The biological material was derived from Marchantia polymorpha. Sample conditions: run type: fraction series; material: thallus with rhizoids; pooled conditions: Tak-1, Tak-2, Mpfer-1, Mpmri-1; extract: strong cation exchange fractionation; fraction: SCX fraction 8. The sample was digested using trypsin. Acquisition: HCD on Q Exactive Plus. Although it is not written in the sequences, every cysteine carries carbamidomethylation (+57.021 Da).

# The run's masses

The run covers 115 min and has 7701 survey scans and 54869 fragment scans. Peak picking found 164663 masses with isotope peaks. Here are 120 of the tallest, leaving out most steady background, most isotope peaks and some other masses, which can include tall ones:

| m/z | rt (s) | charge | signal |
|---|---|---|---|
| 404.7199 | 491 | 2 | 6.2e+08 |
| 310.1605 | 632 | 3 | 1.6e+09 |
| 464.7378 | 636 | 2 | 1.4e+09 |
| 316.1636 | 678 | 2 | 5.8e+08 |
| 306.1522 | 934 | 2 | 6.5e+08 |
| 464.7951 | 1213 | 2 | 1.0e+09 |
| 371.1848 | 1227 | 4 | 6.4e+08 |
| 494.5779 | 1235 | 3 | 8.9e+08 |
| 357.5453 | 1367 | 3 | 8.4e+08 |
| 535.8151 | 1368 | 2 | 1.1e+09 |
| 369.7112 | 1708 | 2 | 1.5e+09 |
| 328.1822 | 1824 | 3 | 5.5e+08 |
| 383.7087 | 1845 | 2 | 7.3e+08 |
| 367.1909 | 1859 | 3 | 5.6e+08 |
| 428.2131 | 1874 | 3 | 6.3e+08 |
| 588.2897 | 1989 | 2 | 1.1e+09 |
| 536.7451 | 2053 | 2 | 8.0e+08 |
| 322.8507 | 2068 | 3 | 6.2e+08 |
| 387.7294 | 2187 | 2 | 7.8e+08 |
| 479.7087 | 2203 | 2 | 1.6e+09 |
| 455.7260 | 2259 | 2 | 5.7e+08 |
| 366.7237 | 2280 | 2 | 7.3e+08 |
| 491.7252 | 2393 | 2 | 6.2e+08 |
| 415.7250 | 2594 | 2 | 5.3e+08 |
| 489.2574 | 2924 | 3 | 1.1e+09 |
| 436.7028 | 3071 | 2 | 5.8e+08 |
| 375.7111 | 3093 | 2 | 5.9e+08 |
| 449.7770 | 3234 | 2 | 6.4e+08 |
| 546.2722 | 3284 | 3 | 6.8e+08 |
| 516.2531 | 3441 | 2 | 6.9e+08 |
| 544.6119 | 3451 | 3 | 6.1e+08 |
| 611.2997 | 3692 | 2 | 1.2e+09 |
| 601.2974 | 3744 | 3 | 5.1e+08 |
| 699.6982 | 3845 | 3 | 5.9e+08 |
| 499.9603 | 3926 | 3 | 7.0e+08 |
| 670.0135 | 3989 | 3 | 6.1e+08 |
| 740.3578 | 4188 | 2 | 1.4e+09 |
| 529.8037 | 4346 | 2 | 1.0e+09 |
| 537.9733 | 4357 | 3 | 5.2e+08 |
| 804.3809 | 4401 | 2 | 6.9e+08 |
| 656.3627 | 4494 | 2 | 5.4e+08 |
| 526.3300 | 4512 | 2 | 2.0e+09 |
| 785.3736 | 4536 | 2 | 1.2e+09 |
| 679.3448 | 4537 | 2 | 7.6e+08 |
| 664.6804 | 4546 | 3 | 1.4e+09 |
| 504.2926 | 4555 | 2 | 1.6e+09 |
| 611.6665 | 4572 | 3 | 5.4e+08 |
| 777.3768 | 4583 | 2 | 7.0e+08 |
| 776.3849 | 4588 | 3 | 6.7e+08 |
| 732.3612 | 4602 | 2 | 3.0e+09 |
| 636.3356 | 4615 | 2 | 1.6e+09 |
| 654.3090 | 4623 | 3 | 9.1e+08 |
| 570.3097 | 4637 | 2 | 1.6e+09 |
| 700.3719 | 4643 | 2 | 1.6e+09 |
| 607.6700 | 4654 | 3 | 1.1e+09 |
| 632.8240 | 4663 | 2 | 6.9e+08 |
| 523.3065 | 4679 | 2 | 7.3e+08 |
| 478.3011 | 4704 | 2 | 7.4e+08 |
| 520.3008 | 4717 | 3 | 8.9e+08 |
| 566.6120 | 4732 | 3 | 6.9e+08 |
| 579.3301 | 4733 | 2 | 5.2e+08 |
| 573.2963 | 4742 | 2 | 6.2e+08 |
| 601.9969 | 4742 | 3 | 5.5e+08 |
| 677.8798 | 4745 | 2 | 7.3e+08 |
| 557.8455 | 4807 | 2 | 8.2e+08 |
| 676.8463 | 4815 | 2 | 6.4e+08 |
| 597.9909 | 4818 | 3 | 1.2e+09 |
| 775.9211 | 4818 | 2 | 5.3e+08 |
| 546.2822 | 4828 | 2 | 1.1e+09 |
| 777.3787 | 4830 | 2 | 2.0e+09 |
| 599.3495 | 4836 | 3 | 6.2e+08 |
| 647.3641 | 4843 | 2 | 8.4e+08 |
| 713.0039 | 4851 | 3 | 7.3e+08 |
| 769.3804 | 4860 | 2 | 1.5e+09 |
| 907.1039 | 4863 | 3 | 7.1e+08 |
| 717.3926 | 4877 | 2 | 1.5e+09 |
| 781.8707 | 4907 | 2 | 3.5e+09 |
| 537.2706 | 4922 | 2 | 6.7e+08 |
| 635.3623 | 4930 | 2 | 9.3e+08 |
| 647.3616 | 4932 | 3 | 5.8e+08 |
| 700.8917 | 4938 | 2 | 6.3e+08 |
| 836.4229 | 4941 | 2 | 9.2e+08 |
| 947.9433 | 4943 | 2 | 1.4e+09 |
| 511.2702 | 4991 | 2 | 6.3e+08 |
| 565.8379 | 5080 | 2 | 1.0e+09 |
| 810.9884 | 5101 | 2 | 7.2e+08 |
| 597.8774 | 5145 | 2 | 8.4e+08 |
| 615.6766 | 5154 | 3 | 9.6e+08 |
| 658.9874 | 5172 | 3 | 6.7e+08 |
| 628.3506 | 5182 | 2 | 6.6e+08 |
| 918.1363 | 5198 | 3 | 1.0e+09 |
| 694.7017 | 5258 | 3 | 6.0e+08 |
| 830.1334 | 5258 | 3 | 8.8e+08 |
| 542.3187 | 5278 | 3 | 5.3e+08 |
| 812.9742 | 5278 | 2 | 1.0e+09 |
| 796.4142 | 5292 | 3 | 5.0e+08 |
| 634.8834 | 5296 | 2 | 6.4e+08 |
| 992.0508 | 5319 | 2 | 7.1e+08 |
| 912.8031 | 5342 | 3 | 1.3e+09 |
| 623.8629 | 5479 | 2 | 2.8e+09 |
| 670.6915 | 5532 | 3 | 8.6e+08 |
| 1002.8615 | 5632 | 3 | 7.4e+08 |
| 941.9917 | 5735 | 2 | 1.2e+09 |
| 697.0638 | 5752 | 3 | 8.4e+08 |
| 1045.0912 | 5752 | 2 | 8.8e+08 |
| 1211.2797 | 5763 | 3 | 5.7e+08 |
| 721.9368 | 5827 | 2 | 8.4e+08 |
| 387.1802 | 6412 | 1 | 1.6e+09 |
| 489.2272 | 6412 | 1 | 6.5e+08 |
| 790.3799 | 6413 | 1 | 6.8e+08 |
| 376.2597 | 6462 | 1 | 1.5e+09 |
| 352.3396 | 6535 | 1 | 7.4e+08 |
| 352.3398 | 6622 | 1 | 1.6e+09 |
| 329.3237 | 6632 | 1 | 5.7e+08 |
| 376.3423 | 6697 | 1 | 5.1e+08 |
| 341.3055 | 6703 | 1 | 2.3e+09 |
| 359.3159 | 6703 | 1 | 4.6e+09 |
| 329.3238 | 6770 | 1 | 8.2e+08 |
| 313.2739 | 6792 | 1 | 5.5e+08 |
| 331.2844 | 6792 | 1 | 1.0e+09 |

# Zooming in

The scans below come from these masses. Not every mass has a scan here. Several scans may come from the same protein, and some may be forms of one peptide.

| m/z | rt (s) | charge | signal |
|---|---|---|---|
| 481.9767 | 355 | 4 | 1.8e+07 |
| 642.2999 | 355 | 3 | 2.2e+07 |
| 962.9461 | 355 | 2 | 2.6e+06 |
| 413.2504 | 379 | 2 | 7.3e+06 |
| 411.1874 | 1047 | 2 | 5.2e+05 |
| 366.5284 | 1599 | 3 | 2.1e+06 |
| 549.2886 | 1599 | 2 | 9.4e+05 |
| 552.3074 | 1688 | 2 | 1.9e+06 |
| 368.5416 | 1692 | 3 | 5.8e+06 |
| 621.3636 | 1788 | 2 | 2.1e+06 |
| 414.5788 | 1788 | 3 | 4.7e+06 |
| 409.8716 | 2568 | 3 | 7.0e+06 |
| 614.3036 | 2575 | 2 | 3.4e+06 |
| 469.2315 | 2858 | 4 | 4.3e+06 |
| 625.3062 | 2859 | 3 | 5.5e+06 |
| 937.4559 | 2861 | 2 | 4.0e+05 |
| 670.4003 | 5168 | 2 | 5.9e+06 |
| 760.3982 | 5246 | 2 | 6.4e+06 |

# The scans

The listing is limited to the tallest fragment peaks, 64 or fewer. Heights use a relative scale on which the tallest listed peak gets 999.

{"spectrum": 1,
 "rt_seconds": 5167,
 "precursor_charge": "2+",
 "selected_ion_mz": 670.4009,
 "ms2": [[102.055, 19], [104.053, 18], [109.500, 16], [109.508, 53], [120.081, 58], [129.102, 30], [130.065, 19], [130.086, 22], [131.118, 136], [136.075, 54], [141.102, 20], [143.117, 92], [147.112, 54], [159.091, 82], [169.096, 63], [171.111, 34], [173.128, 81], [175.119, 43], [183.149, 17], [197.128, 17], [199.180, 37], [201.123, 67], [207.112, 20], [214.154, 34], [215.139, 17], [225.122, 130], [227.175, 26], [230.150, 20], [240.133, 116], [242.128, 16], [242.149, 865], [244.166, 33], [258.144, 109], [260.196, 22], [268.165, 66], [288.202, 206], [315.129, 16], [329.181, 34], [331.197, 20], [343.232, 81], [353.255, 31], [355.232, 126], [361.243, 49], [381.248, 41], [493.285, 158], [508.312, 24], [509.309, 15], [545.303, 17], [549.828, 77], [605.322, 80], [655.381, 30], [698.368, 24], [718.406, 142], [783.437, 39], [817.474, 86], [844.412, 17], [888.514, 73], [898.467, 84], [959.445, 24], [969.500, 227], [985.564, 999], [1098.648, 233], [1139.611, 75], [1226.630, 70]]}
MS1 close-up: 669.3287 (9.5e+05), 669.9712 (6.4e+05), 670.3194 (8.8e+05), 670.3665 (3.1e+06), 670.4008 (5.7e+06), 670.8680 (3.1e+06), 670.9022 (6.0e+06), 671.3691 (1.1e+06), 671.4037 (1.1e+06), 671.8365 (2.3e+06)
Labelled peaks: y(1) (175.119); y(2) (288.202); y(5) (605.322); y(6) (718.406); y(7) (817.474); y(8) (888.514); y(9) (985.564); y(9)++ (493.285); y(10) (1098.648); y(10)++ (549.828); b(2) (242.149); b(3) (355.232); b(2)-NH3 (225.122); a(2) (214.154); int(PA-CO) (141.102); int(AV-CO) (143.117); int(PA) (169.096); int(AV) (171.111); int(IT-H2O) (197.128); int(IT) (215.139); int(PAV) (268.165); int(LPAV) (381.248)
Assignment: LQLPAVITTDLR
Assignment confidence: very strong, 99%
Next best: none
Protein: Electron transfer flavoprotein subunit beta, mitochondrial (AXG93_3233s1130, A0A176WBQ7)
Further peaks fit a co-eluting peptide: LSGIADQFFTIK/2 at m/z 670.37, with y(1) (147.112); b(2) (201.123); b(3) (258.144); y(2) (260.196); y(3) (361.243); y(4) (508.312); y(5) (655.381); y(6) (783.437); y(7) (898.467); y(8) (969.500); y(10) (1139.611); y(11) (1226.630)

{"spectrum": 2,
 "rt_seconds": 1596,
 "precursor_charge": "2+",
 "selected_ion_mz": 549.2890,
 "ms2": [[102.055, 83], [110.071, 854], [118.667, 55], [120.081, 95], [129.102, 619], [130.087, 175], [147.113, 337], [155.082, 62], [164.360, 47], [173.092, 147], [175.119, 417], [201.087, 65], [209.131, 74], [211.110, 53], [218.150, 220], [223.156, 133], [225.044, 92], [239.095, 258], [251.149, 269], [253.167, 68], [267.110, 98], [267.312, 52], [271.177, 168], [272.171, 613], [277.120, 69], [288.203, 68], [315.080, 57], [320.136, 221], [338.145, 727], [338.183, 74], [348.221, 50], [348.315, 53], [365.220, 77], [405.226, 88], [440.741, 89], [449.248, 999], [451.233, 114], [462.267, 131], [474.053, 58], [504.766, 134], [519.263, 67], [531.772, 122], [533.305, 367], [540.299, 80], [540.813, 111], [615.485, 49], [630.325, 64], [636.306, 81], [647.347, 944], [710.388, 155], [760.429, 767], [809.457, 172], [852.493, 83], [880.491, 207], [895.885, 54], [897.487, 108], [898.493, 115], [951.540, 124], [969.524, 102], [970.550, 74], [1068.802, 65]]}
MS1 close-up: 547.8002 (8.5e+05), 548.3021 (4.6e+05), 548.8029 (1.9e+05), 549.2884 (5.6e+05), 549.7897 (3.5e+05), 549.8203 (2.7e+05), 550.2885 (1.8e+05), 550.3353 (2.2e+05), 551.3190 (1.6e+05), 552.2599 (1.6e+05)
Labelled peaks: y(1) (175.119); y(2) (288.203); y(4) (462.267); y(5) (533.305); y(6) (647.347); y(7) (760.429); y(8) (897.487); y(8)++ (449.248); b(2) (201.087); b(3) (338.145); b(4) (451.233); b(6) (636.306); y(2)-NH3 (271.177); y(6)-NH3 (630.325); y(9)-H2O++ (504.766); b(3)-H2O (320.136); a(2) (173.092); int(HL-CO) (223.156); int(HL) (251.149); int(EH) (267.110); E immonium (102.055); H immonium (110.071); y(8) M+1 (898.493)
Assignment: AEHLNASSLR
Assignment confidence: very strong, 99%
Next best: none
Protein: TPX2 C-terminal domain-containing protein (AXG93_517s1340, A0A176VI50)

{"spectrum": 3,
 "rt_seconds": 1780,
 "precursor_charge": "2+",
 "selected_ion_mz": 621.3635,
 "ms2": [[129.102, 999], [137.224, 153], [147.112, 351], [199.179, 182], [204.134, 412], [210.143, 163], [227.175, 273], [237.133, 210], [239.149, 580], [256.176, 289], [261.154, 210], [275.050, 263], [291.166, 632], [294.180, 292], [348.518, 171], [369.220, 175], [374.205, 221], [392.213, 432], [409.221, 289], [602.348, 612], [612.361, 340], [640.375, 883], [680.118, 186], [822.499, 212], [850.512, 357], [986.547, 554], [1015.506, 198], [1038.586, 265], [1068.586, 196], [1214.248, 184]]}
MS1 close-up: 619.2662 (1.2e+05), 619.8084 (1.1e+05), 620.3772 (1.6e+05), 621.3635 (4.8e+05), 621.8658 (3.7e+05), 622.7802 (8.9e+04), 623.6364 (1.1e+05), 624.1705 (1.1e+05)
Labelled peaks: y(1) (147.112); y(2) (204.134); y(3) (291.166); y(4) (392.213); y(6) (602.348); y(10) (986.547); b(2) (256.176); b(6) (640.375); b(7)++ (369.220); b(8) (850.512); b(10) (1038.586); y(1)-H2O (129.102); y(4)-H2O (374.205); b(2)-NH3 (239.149); parent-H2O++ (612.361)
Assignment: VRPSTVPITSGK
Assignment confidence: very strong, 99%
Next best: none
Protein: TPX2 C-terminal domain-containing protein (AXG93_517s1340, A0A176VI50)

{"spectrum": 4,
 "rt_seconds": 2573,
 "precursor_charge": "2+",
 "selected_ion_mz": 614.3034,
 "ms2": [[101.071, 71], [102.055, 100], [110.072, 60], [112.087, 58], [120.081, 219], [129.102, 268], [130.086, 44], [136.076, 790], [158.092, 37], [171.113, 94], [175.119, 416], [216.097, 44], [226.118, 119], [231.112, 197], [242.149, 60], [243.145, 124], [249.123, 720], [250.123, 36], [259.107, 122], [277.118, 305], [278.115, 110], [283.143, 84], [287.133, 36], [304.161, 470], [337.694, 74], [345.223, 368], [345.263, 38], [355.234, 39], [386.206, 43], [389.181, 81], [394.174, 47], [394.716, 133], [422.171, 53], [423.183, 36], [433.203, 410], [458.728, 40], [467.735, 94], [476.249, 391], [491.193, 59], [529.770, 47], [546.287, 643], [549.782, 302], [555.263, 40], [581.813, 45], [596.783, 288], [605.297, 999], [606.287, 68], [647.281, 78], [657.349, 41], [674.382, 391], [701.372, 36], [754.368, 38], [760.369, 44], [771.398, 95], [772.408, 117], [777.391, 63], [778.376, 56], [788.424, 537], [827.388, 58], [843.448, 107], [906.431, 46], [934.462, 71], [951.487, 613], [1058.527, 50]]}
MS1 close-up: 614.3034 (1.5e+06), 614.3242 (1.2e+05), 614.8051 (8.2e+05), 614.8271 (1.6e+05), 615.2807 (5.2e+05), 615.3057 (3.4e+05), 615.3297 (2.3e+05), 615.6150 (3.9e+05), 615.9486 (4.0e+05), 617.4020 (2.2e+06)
Labelled peaks: y(1) (175.119); y(2) (304.161); y(3) (433.203); y(4) (546.287); y(5) (674.382); y(5)++ (337.694); y(6) (788.424); y(6)++ (394.716); y(7) (951.487); y(7)++ (476.249); y(8)++ (549.782); b(2) (277.118); y(1)-NH3 (158.092); y(2)-NH3 (287.133); y(5)-NH3 (657.349); y(6)-NH3 (771.398); y(6)-NH3++ (386.206); y(7)-NH3 (934.462); y(7)-NH3++ (467.735); b(2)-H2O (259.107); b(3)-H2O (422.171); b(6)-H2O (777.391); b(6)-NH3 (778.376); b(7)-H2O (906.431); a(1) (102.055); a(2) (249.123); parent-H2O++ (605.297); int(NK) (243.145); int(YN) (278.115); R-NH3 immonium (112.087); F immonium (120.081); Y immonium (136.076)
Assignment: EFYNKLEER
Assignment confidence: very strong, 99%
Next best: none
Protein: TPX2 C-terminal domain-containing protein (AXG93_517s1340, A0A176VI50)

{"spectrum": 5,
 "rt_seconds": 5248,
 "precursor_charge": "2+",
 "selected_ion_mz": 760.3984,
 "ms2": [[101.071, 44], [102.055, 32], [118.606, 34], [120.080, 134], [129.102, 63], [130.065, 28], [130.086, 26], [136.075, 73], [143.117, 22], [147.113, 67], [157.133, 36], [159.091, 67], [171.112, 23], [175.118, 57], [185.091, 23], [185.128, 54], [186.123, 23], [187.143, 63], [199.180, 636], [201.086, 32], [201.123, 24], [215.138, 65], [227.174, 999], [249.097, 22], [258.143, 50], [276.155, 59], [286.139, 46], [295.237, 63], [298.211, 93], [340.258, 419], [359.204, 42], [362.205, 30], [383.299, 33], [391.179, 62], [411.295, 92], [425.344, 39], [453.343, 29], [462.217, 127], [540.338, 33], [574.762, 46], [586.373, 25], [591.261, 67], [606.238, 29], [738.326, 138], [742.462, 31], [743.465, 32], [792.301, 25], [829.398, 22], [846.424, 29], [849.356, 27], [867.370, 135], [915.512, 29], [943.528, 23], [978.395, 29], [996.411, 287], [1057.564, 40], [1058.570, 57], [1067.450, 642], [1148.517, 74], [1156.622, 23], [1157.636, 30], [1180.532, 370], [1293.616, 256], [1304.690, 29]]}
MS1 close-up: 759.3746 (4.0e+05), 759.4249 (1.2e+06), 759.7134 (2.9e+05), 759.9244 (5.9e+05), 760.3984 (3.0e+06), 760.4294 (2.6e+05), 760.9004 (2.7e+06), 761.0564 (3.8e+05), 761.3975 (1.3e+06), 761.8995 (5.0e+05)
Labelled peaks: y(1) (147.113); y(2) (276.155); y(3) (391.179); y(4) (462.217); y(5) (591.261); y(6) (738.326); y(7) (867.370); y(8) (996.411); y(9) (1067.450); y(10) (1180.532); y(11) (1293.616); b(2) (227.174); b(3) (340.258); b(4) (453.343); b(9) (1058.570); y(1)-H2O (129.102); y(1)-NH3 (130.086); y(2)-H2O (258.143); y(7)-H2O (849.356); y(8)-H2O (978.395); a(2) (199.180); a(4) (425.344); int(LA-CO) (157.133); int(LA) (185.128); int(AE) (201.086); int(LLA) (298.211); int(LLLA) (411.295); E immonium (102.055); F immonium (120.080)
Assignment: LLLLAEEFEADEK
Assignment confidence: very strong, 99%
Next best: none
Protein: TPX2 C-terminal domain-containing protein (AXG93_517s1340, A0A176VI50)

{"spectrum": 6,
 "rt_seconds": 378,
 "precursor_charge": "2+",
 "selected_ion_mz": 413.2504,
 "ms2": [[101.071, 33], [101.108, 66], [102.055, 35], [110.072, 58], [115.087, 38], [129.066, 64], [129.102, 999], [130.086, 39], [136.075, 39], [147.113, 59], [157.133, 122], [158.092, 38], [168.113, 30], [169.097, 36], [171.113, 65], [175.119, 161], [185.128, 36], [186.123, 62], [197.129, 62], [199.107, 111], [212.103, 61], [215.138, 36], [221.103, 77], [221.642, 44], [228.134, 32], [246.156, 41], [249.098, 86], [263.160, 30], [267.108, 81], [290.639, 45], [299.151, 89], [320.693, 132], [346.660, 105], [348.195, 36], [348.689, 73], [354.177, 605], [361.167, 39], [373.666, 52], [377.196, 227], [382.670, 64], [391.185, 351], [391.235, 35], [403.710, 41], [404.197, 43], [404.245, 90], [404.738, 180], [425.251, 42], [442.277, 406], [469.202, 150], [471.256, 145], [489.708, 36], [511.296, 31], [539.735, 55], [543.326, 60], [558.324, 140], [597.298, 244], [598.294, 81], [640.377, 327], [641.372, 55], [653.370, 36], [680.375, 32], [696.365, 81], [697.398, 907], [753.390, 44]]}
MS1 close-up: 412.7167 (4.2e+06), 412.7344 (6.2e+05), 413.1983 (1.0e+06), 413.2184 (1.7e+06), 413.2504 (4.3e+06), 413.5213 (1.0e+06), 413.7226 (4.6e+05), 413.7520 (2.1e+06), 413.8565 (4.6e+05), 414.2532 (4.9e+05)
Labelled peaks: y(1) (175.119); y(2) (246.156); y(4) (442.277); y(4)++ (221.642); y(5) (543.326); y(6) (640.377); y(6)++ (320.693); y(7) (697.398); b(2) (186.123); y(1)-NH3 (158.092); y(4)-NH3 (425.251); y(5)-H2O++ (263.160); y(7)-NH3 (680.375); b(2)-H2O (168.113); b(2)-NH3 (169.097); a(1) (101.108); parent-H2O++ (404.245); parent-NH3++ (404.738)
Assignment: KGPTPVAR
Assignment confidence: very strong, 99%
Next best: none
Protein: TPX2 C-terminal domain-containing protein (AXG93_517s1340, A0A176VI50)

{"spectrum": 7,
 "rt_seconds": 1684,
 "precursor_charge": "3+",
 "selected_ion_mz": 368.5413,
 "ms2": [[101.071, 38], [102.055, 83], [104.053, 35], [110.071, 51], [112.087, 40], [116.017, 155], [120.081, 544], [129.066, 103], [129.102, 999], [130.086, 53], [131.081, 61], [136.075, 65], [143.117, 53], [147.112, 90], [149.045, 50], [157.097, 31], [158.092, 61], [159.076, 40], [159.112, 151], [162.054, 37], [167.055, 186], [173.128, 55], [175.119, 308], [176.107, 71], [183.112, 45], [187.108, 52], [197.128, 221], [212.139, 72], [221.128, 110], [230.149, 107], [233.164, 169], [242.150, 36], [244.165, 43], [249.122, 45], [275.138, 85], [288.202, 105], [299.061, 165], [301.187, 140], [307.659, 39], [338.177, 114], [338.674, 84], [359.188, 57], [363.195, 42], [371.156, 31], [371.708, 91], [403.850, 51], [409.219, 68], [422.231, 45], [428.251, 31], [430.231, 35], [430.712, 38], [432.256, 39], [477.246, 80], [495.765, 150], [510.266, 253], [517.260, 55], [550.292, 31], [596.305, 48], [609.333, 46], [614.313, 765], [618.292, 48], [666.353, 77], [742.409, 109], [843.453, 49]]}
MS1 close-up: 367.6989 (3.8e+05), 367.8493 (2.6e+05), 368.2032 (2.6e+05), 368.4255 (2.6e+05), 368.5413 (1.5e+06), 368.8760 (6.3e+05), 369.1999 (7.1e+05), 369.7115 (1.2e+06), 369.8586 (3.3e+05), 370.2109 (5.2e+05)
Labelled peaks: y(1) (147.112); y(2) (244.165); y(3) (301.187); y(4) (430.231); y(5) (517.260); y(6) (614.313); y(6)++ (307.659); y(7) (742.409); y(7)++ (371.708); y(8) (843.453); y(8)++ (422.231); y(9)++ (495.765); y(1)-H2O (129.102); y(1)-NH3 (130.086); y(6)-H2O (596.305); y(7)-NH3++ (363.195); a(2) (233.164); int(PSEG) (371.156); E immonium (102.055); F immonium (120.081)
Assignment: LFTKPSEGPK
Assignment confidence: very strong, 99%
Next best: none
Protein: TPX2 C-terminal domain-containing protein (AXG93_517s1340, A0A176VI50)

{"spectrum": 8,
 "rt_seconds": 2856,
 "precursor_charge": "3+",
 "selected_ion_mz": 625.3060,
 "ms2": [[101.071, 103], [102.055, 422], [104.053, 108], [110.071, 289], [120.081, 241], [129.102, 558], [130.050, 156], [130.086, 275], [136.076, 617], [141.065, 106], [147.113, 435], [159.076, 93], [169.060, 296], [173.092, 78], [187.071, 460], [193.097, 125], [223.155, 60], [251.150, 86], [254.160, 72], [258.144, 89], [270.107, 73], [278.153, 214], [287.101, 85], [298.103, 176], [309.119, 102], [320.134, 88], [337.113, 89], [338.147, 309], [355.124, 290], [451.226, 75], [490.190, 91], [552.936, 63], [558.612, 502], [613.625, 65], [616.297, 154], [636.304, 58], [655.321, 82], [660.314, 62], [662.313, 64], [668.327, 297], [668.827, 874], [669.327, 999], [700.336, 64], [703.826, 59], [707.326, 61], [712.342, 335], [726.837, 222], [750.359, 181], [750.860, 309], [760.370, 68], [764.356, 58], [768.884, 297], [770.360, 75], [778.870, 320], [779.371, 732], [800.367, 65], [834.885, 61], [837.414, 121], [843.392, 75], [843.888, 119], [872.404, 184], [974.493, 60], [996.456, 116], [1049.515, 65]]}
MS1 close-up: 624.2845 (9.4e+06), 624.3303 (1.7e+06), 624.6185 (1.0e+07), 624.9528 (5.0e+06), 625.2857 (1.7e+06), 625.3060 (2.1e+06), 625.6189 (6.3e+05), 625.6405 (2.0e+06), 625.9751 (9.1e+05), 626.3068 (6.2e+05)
Relative to scan 2, the neutral mass is about 776.33 Da heavier. Shared peaks include scan 2's b(3), b(4) and b(6). Shifted by that mass, divided by the ion's charge: scan 2's y(8)++ to 837.414 (y(14)++ here).
Labelled peaks: y(1) (147.113); y(11)++ (655.321); y(12)++ (712.342); y(13)++ (768.884); y(14)++ (837.414); y(14)+++ (558.612); b(3) (338.147); b(4) (451.226); b(6) (636.304); b(12)++ (662.313); b(13)++ (726.837); b(14)++ (800.367); y(1)-H2O (129.102); y(1)-NH3 (130.086); y(2)-NH3 (258.144); y(12)-NH3++ (703.826); y(13)-NH3++ (760.370); b(3)-H2O (320.134); a(2) (173.092); Q immonium (101.071); E immonium (102.055); H immonium (110.071); F immonium (120.081)
Assignment: AEHLNASSLREDEFQK
Assignment confidence: very strong, 99%
Next best: none
Protein: TPX2 C-terminal domain-containing protein (AXG93_517s1340, A0A176VI50)

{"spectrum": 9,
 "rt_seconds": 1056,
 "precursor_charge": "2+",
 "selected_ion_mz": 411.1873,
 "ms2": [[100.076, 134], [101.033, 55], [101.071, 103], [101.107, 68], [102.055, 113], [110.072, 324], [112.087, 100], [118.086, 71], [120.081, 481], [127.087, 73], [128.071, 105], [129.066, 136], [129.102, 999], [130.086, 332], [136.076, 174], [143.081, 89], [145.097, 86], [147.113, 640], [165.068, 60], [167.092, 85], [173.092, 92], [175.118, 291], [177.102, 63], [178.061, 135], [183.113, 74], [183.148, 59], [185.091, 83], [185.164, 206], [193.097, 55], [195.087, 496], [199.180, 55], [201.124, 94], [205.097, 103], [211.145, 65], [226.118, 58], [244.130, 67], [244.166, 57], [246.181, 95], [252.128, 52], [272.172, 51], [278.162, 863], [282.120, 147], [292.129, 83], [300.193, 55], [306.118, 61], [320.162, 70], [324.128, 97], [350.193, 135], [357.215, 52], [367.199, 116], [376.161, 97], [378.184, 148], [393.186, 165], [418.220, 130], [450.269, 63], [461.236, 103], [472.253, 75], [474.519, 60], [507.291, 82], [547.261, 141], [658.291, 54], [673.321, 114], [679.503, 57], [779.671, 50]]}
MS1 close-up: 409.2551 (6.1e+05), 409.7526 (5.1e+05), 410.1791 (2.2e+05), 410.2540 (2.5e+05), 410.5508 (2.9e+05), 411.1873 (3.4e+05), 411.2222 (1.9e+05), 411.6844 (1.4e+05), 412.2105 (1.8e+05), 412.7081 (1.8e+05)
Labelled peaks: none
Assignment: unidentified

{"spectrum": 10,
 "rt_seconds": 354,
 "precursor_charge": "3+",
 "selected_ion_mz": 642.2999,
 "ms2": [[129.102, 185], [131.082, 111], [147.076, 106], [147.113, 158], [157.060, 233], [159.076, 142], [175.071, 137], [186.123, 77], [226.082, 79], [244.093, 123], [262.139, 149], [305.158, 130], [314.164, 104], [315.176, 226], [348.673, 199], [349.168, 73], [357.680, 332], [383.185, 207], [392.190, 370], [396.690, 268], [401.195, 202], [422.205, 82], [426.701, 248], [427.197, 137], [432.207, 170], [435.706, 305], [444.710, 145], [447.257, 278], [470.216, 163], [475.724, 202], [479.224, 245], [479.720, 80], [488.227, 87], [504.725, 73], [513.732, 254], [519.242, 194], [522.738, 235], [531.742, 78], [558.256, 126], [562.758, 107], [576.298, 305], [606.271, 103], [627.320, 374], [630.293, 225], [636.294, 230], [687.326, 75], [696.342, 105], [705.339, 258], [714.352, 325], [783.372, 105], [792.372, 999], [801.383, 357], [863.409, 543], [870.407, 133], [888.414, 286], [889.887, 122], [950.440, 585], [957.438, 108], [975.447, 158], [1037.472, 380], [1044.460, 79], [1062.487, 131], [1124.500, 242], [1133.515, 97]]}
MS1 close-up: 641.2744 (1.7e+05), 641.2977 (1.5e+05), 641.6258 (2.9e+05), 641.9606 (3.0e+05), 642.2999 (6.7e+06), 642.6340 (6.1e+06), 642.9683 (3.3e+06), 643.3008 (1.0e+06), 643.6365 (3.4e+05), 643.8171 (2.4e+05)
Labelled peaks: y(1) (147.113); y(2) (262.139); y(4) (447.257); y(5) (576.298); y(6) (705.339); y(7) (792.372); y(7)++ (396.690); y(8) (863.409); y(8)++ (432.207); y(9) (950.440); y(9)++ (475.724); y(10) (1037.472); y(10)++ (519.242); y(11) (1124.500); y(11)++ (562.758); y(12)++ (606.271); b(2) (159.076); b(3) (315.176); b(6) (627.320); b(6)++ (314.164); b(7) (714.352); b(7)++ (357.680); b(8) (801.383); b(8)++ (401.195); b(9) (888.414); b(9)++ (444.710); b(10) (975.447); b(10)++ (488.227); b(11) (1062.487); b(11)++ (531.742); b(12) (1133.515); b(18)++ (889.887); y(1)-H2O (129.102); y(6)-H2O (687.326); b(6)-H2O++ (305.158); b(7)-H2O (696.342); b(7)-H2O++ (348.673); b(7)-NH3++ (349.168); b(8)-H2O (783.372); b(8)-H2O++ (392.190); b(9)-H2O (870.407); b(9)-H2O++ (435.706); b(10)-H2O (957.438); b(10)-H2O++ (479.224); b(11)-H2O (1044.460); b(11)-H2O++ (522.738); b(12)-H2O++ (558.256); a(2) (131.082); parent-H2O+++ (636.294); int(SS-CO) (147.076); int(SS-H2O) (157.060); int(SS) (175.071); int(GK) (186.123)
Assignment: ASRPSQSSSSSASEEGKDK
Assignment confidence: very strong, 99%
Next best: none
Protein: TPX2 C-terminal domain-containing protein (AXG93_517s1340, A0A176VI50)

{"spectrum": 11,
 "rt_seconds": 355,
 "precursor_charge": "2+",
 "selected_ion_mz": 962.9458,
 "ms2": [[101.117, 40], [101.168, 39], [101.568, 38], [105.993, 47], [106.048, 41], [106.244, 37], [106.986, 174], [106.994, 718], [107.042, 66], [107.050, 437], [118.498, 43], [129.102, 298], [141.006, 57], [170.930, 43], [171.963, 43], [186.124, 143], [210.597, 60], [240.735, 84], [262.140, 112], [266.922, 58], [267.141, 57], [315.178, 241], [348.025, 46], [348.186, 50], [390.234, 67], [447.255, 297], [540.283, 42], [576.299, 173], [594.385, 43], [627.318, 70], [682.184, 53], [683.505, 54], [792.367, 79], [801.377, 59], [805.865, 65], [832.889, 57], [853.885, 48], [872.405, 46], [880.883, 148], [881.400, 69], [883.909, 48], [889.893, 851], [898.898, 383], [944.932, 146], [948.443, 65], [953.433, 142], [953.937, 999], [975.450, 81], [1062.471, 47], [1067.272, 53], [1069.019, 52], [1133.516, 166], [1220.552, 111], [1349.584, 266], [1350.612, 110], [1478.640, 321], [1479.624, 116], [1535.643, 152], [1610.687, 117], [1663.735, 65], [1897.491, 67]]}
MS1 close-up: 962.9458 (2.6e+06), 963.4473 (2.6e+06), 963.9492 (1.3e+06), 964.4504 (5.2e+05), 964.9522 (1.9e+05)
The same neutral mass as scan 10, at another charge and at about the same time. The peaks in common include that scan's b(10), b(11), b(12), b(18)++, y(2), y(4), y(5) and y(7).
Labelled peaks: y(2) (262.140); y(3) (390.234); y(4) (447.255); y(5) (576.299); y(7) (792.367); y(16) (1610.687); y(16)++ (805.865); y(17)++ (883.909); b(3) (315.178); b(6) (627.318); b(8) (801.377); b(10) (975.450); b(11) (1062.471); b(12) (1133.516); b(13) (1220.552); b(14) (1349.584); b(15) (1478.640); b(16) (1535.643); b(17) (1663.735); b(18)++ (889.893); y(1)-H2O (129.102); b(18)-H2O++ (880.883); parent-H2O++ (953.937); int(GK) (186.124)
Assignment: ASRPSQSSSSSASEEGKDK
Assignment confidence: very strong, 99%
Next best: none
Protein: TPX2 C-terminal domain-containing protein (AXG93_517s1340, A0A176VI50)

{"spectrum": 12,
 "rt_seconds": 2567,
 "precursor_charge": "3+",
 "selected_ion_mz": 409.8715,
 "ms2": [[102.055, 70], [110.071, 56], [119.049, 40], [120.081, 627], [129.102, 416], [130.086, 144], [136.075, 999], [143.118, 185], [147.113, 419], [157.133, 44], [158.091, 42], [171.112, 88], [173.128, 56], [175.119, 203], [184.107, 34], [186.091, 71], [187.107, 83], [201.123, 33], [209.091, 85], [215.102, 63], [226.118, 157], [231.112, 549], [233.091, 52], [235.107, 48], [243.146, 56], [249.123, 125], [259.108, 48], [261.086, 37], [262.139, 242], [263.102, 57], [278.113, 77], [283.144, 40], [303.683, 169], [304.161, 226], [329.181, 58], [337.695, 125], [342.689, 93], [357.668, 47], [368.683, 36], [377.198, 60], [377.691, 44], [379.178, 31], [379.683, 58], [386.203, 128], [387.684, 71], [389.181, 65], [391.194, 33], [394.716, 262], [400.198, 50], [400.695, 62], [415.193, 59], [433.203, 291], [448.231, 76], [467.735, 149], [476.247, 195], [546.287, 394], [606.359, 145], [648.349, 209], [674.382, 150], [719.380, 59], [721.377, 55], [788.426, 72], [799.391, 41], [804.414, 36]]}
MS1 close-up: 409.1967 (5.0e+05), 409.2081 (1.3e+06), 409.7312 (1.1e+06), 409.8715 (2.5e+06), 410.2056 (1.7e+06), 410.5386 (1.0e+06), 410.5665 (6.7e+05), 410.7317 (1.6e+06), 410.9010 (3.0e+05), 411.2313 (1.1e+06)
Same neutral mass as scan 4, at another charge and at about the same time. The peaks in common include scan 4's y(2), y(3), y(4), y(5), y(5)++, y(6), y(6)++ and y(7)++.
Labelled peaks: y(1) (175.119); y(2) (304.161); y(3) (433.203); y(4) (546.287); y(5) (674.382); y(5)++ (337.695); y(6) (788.426); y(6)++ (394.716); y(7)++ (476.247); y(1)-NH3 (158.091); y(3)-H2O (415.193); y(5)-NH3++ (329.181); y(6)-NH3++ (386.203); y(7)-NH3++ (467.735); b(2)-H2O (259.108); a(1) (102.055); a(2) (249.123); int(NK) (243.146); int(YN) (278.113); F immonium (120.081); Y immonium (136.075)
Assignment: EFYNKLEER
Assignment confidence: very strong, 99%
Next best: none
Protein: TPX2 C-terminal domain-containing protein (AXG93_517s1340, A0A176VI50)

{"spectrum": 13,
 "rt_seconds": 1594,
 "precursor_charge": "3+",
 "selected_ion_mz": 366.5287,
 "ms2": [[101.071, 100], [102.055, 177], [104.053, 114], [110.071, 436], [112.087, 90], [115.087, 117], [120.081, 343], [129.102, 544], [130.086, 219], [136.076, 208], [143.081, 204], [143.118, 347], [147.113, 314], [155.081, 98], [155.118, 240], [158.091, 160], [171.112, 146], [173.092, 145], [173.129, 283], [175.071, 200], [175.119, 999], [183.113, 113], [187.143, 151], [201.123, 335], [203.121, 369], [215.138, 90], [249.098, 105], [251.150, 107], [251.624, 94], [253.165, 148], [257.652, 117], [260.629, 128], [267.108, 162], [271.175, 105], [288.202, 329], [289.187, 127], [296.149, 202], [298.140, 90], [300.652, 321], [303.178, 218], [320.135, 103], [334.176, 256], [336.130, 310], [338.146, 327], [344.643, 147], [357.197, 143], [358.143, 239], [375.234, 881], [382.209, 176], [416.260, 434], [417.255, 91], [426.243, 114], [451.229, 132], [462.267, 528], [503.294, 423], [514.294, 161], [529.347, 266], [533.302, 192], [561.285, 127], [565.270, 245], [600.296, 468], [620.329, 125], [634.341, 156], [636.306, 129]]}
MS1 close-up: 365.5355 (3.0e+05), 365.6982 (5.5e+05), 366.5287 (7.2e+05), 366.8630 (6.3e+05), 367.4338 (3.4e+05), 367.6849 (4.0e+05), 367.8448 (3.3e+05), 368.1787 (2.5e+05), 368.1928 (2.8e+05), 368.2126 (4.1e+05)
Same neutral mass as scan 2, in a different charge state and at about the same time. Recurring here: scan 2's b(3), b(4), b(6), y(1), y(2), y(4) and y(5).
Labelled peaks: y(1) (175.119); y(2) (288.202); y(3) (375.234); y(4) (462.267); y(5) (533.302); b(3) (338.146); b(4) (451.229); b(5) (565.270); b(6) (636.306); y(1)-NH3 (158.091); y(2)-NH3 (271.175); b(3)-H2O (320.135); a(2) (173.092); E immonium (102.055); H immonium (110.071); R-NH3 immonium (112.087)
Assignment: AEHLNASSLR
Assignment confidence: very strong, 99%
Next best: none
Protein: TPX2 C-terminal domain-containing protein (AXG93_517s1340, A0A176VI50)

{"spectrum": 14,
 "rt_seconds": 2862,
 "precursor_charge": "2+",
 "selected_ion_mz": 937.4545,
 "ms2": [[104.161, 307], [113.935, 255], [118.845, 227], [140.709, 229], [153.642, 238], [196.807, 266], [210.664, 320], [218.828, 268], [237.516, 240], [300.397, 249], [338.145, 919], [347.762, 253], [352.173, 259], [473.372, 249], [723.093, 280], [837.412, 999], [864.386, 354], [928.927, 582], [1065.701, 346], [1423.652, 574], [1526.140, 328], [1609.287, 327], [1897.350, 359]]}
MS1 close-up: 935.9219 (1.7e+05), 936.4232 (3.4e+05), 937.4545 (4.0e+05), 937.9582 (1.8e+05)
Labelled peaks: y(14)++ (837.412); b(3) (338.145); b(15)++ (864.386); parent-NH3++ (928.927)
Assignment: AEHLNASSLREDEFQK
Assignment confidence: weak, 60%
Next best: none
Protein: TPX2 C-terminal domain-containing protein (AXG93_517s1340, A0A176VI50), if the peptide is right

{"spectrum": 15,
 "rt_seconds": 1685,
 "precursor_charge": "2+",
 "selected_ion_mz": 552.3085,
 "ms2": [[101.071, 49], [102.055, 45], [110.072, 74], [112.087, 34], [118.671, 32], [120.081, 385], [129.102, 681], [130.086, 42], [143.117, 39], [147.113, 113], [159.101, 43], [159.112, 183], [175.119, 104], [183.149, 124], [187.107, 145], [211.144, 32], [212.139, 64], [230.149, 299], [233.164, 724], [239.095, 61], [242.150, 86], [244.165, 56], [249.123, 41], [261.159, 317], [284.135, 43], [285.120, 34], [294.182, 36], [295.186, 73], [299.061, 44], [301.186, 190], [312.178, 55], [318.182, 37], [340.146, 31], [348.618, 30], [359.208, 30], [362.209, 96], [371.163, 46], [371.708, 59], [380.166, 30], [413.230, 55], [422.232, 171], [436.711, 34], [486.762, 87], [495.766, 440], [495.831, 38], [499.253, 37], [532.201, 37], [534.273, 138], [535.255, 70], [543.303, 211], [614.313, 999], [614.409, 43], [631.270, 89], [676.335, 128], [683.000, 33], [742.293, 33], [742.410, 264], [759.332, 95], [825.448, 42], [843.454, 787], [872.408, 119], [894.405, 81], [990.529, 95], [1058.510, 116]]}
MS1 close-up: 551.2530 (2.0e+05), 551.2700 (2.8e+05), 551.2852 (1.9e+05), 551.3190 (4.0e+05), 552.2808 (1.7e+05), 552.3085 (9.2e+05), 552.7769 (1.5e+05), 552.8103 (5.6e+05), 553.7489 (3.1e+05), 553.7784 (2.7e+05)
The same neutral mass as scan 7, at another charge and at about the same time. Recurring here: that scan's y(2), y(3), y(6), y(7), y(7)++, y(8), y(8)++ and y(9)++.
Labelled peaks: y(1) (147.113); y(2) (244.165); y(3) (301.186); y(6) (614.313); y(7) (742.410); y(7)++ (371.708); y(8) (843.454); y(8)++ (422.232); y(9) (990.529); y(9)++ (495.766); b(2) (261.159); b(3) (362.209); b(5)++ (294.182); y(1)-H2O (129.102); y(1)-NH3 (130.086); y(5)-H2O (499.253); y(8)-H2O (825.448); y(8)-H2O++ (413.230); y(9)-H2O++ (486.762); a(2) (233.164); parent-H2O++ (543.303); int(TK-H2O) (212.139); int(TK) (230.149); int(FT) (249.123); E immonium (102.055); F immonium (120.081)
Assignment: LFTKPSEGPK
Assignment confidence: very strong, 99%
Next best: none
Protein: TPX2 C-terminal domain-containing protein (AXG93_517s1340, A0A176VI50)

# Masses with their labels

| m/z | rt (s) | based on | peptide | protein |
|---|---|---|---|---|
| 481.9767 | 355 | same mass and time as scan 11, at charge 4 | ASRPSQSSSSSASEEGKDK | TPX2 C-terminal domain-containing protein (A0A176VI50) |
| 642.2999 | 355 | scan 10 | ASRPSQSSSSSASEEGKDK | TPX2 C-terminal domain-containing protein (A0A176VI50) |
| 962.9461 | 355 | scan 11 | ASRPSQSSSSSASEEGKDK | TPX2 C-terminal domain-containing protein (A0A176VI50) |
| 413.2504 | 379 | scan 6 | KGPTPVAR | TPX2 C-terminal domain-containing protein (A0A176VI50) |
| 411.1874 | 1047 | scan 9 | unassigned | - |
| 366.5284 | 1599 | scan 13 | AEHLNASSLR | TPX2 C-terminal domain-containing protein (A0A176VI50) |
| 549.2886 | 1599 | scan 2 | AEHLNASSLR | TPX2 C-terminal domain-containing protein (A0A176VI50) |
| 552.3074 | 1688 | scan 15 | LFTKPSEGPK | TPX2 C-terminal domain-containing protein (A0A176VI50) |
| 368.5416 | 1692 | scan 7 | LFTKPSEGPK | TPX2 C-terminal domain-containing protein (A0A176VI50) |
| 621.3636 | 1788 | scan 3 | VRPSTVPITSGK | TPX2 C-terminal domain-containing protein (A0A176VI50) |
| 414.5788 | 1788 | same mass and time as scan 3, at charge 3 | VRPSTVPITSGK | TPX2 C-terminal domain-containing protein (A0A176VI50) |
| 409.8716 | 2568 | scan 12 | EFYNKLEER | TPX2 C-terminal domain-containing protein (A0A176VI50) |
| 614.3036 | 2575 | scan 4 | EFYNKLEER | TPX2 C-terminal domain-containing protein (A0A176VI50) |
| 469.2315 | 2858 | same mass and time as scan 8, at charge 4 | AEHLNASSLREDEFQK | TPX2 C-terminal domain-containing protein (A0A176VI50) |
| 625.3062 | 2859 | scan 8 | AEHLNASSLREDEFQK | TPX2 C-terminal domain-containing protein (A0A176VI50) |
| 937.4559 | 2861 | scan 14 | AEHLNASSLREDEFQK (uncertain) | TPX2 C-terminal domain-containing protein (A0A176VI50), if the peptide is right |
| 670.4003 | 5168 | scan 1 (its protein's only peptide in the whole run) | LQLPAVITTDLR | Electron transfer flavoprotein subunit beta, mitochondrial (A0A176WBQ7) (rests on one peptide) |
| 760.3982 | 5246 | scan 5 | LLLLAEEFEADEK | TPX2 C-terminal domain-containing protein (A0A176VI50) |

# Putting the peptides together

- Scans 2, 3, 4, 5, 6, 7, 8, 10, 11, 12, 13 and 15: 8 peptides of TPX2 C-terminal domain-containing protein (AXG93_517s1340, A0A176VI50). These scans cover residues 87-115, 168-175, 179-190, 281-290, 348-356 and 571-589 of its 636 residues. Scan 14 may belong here too.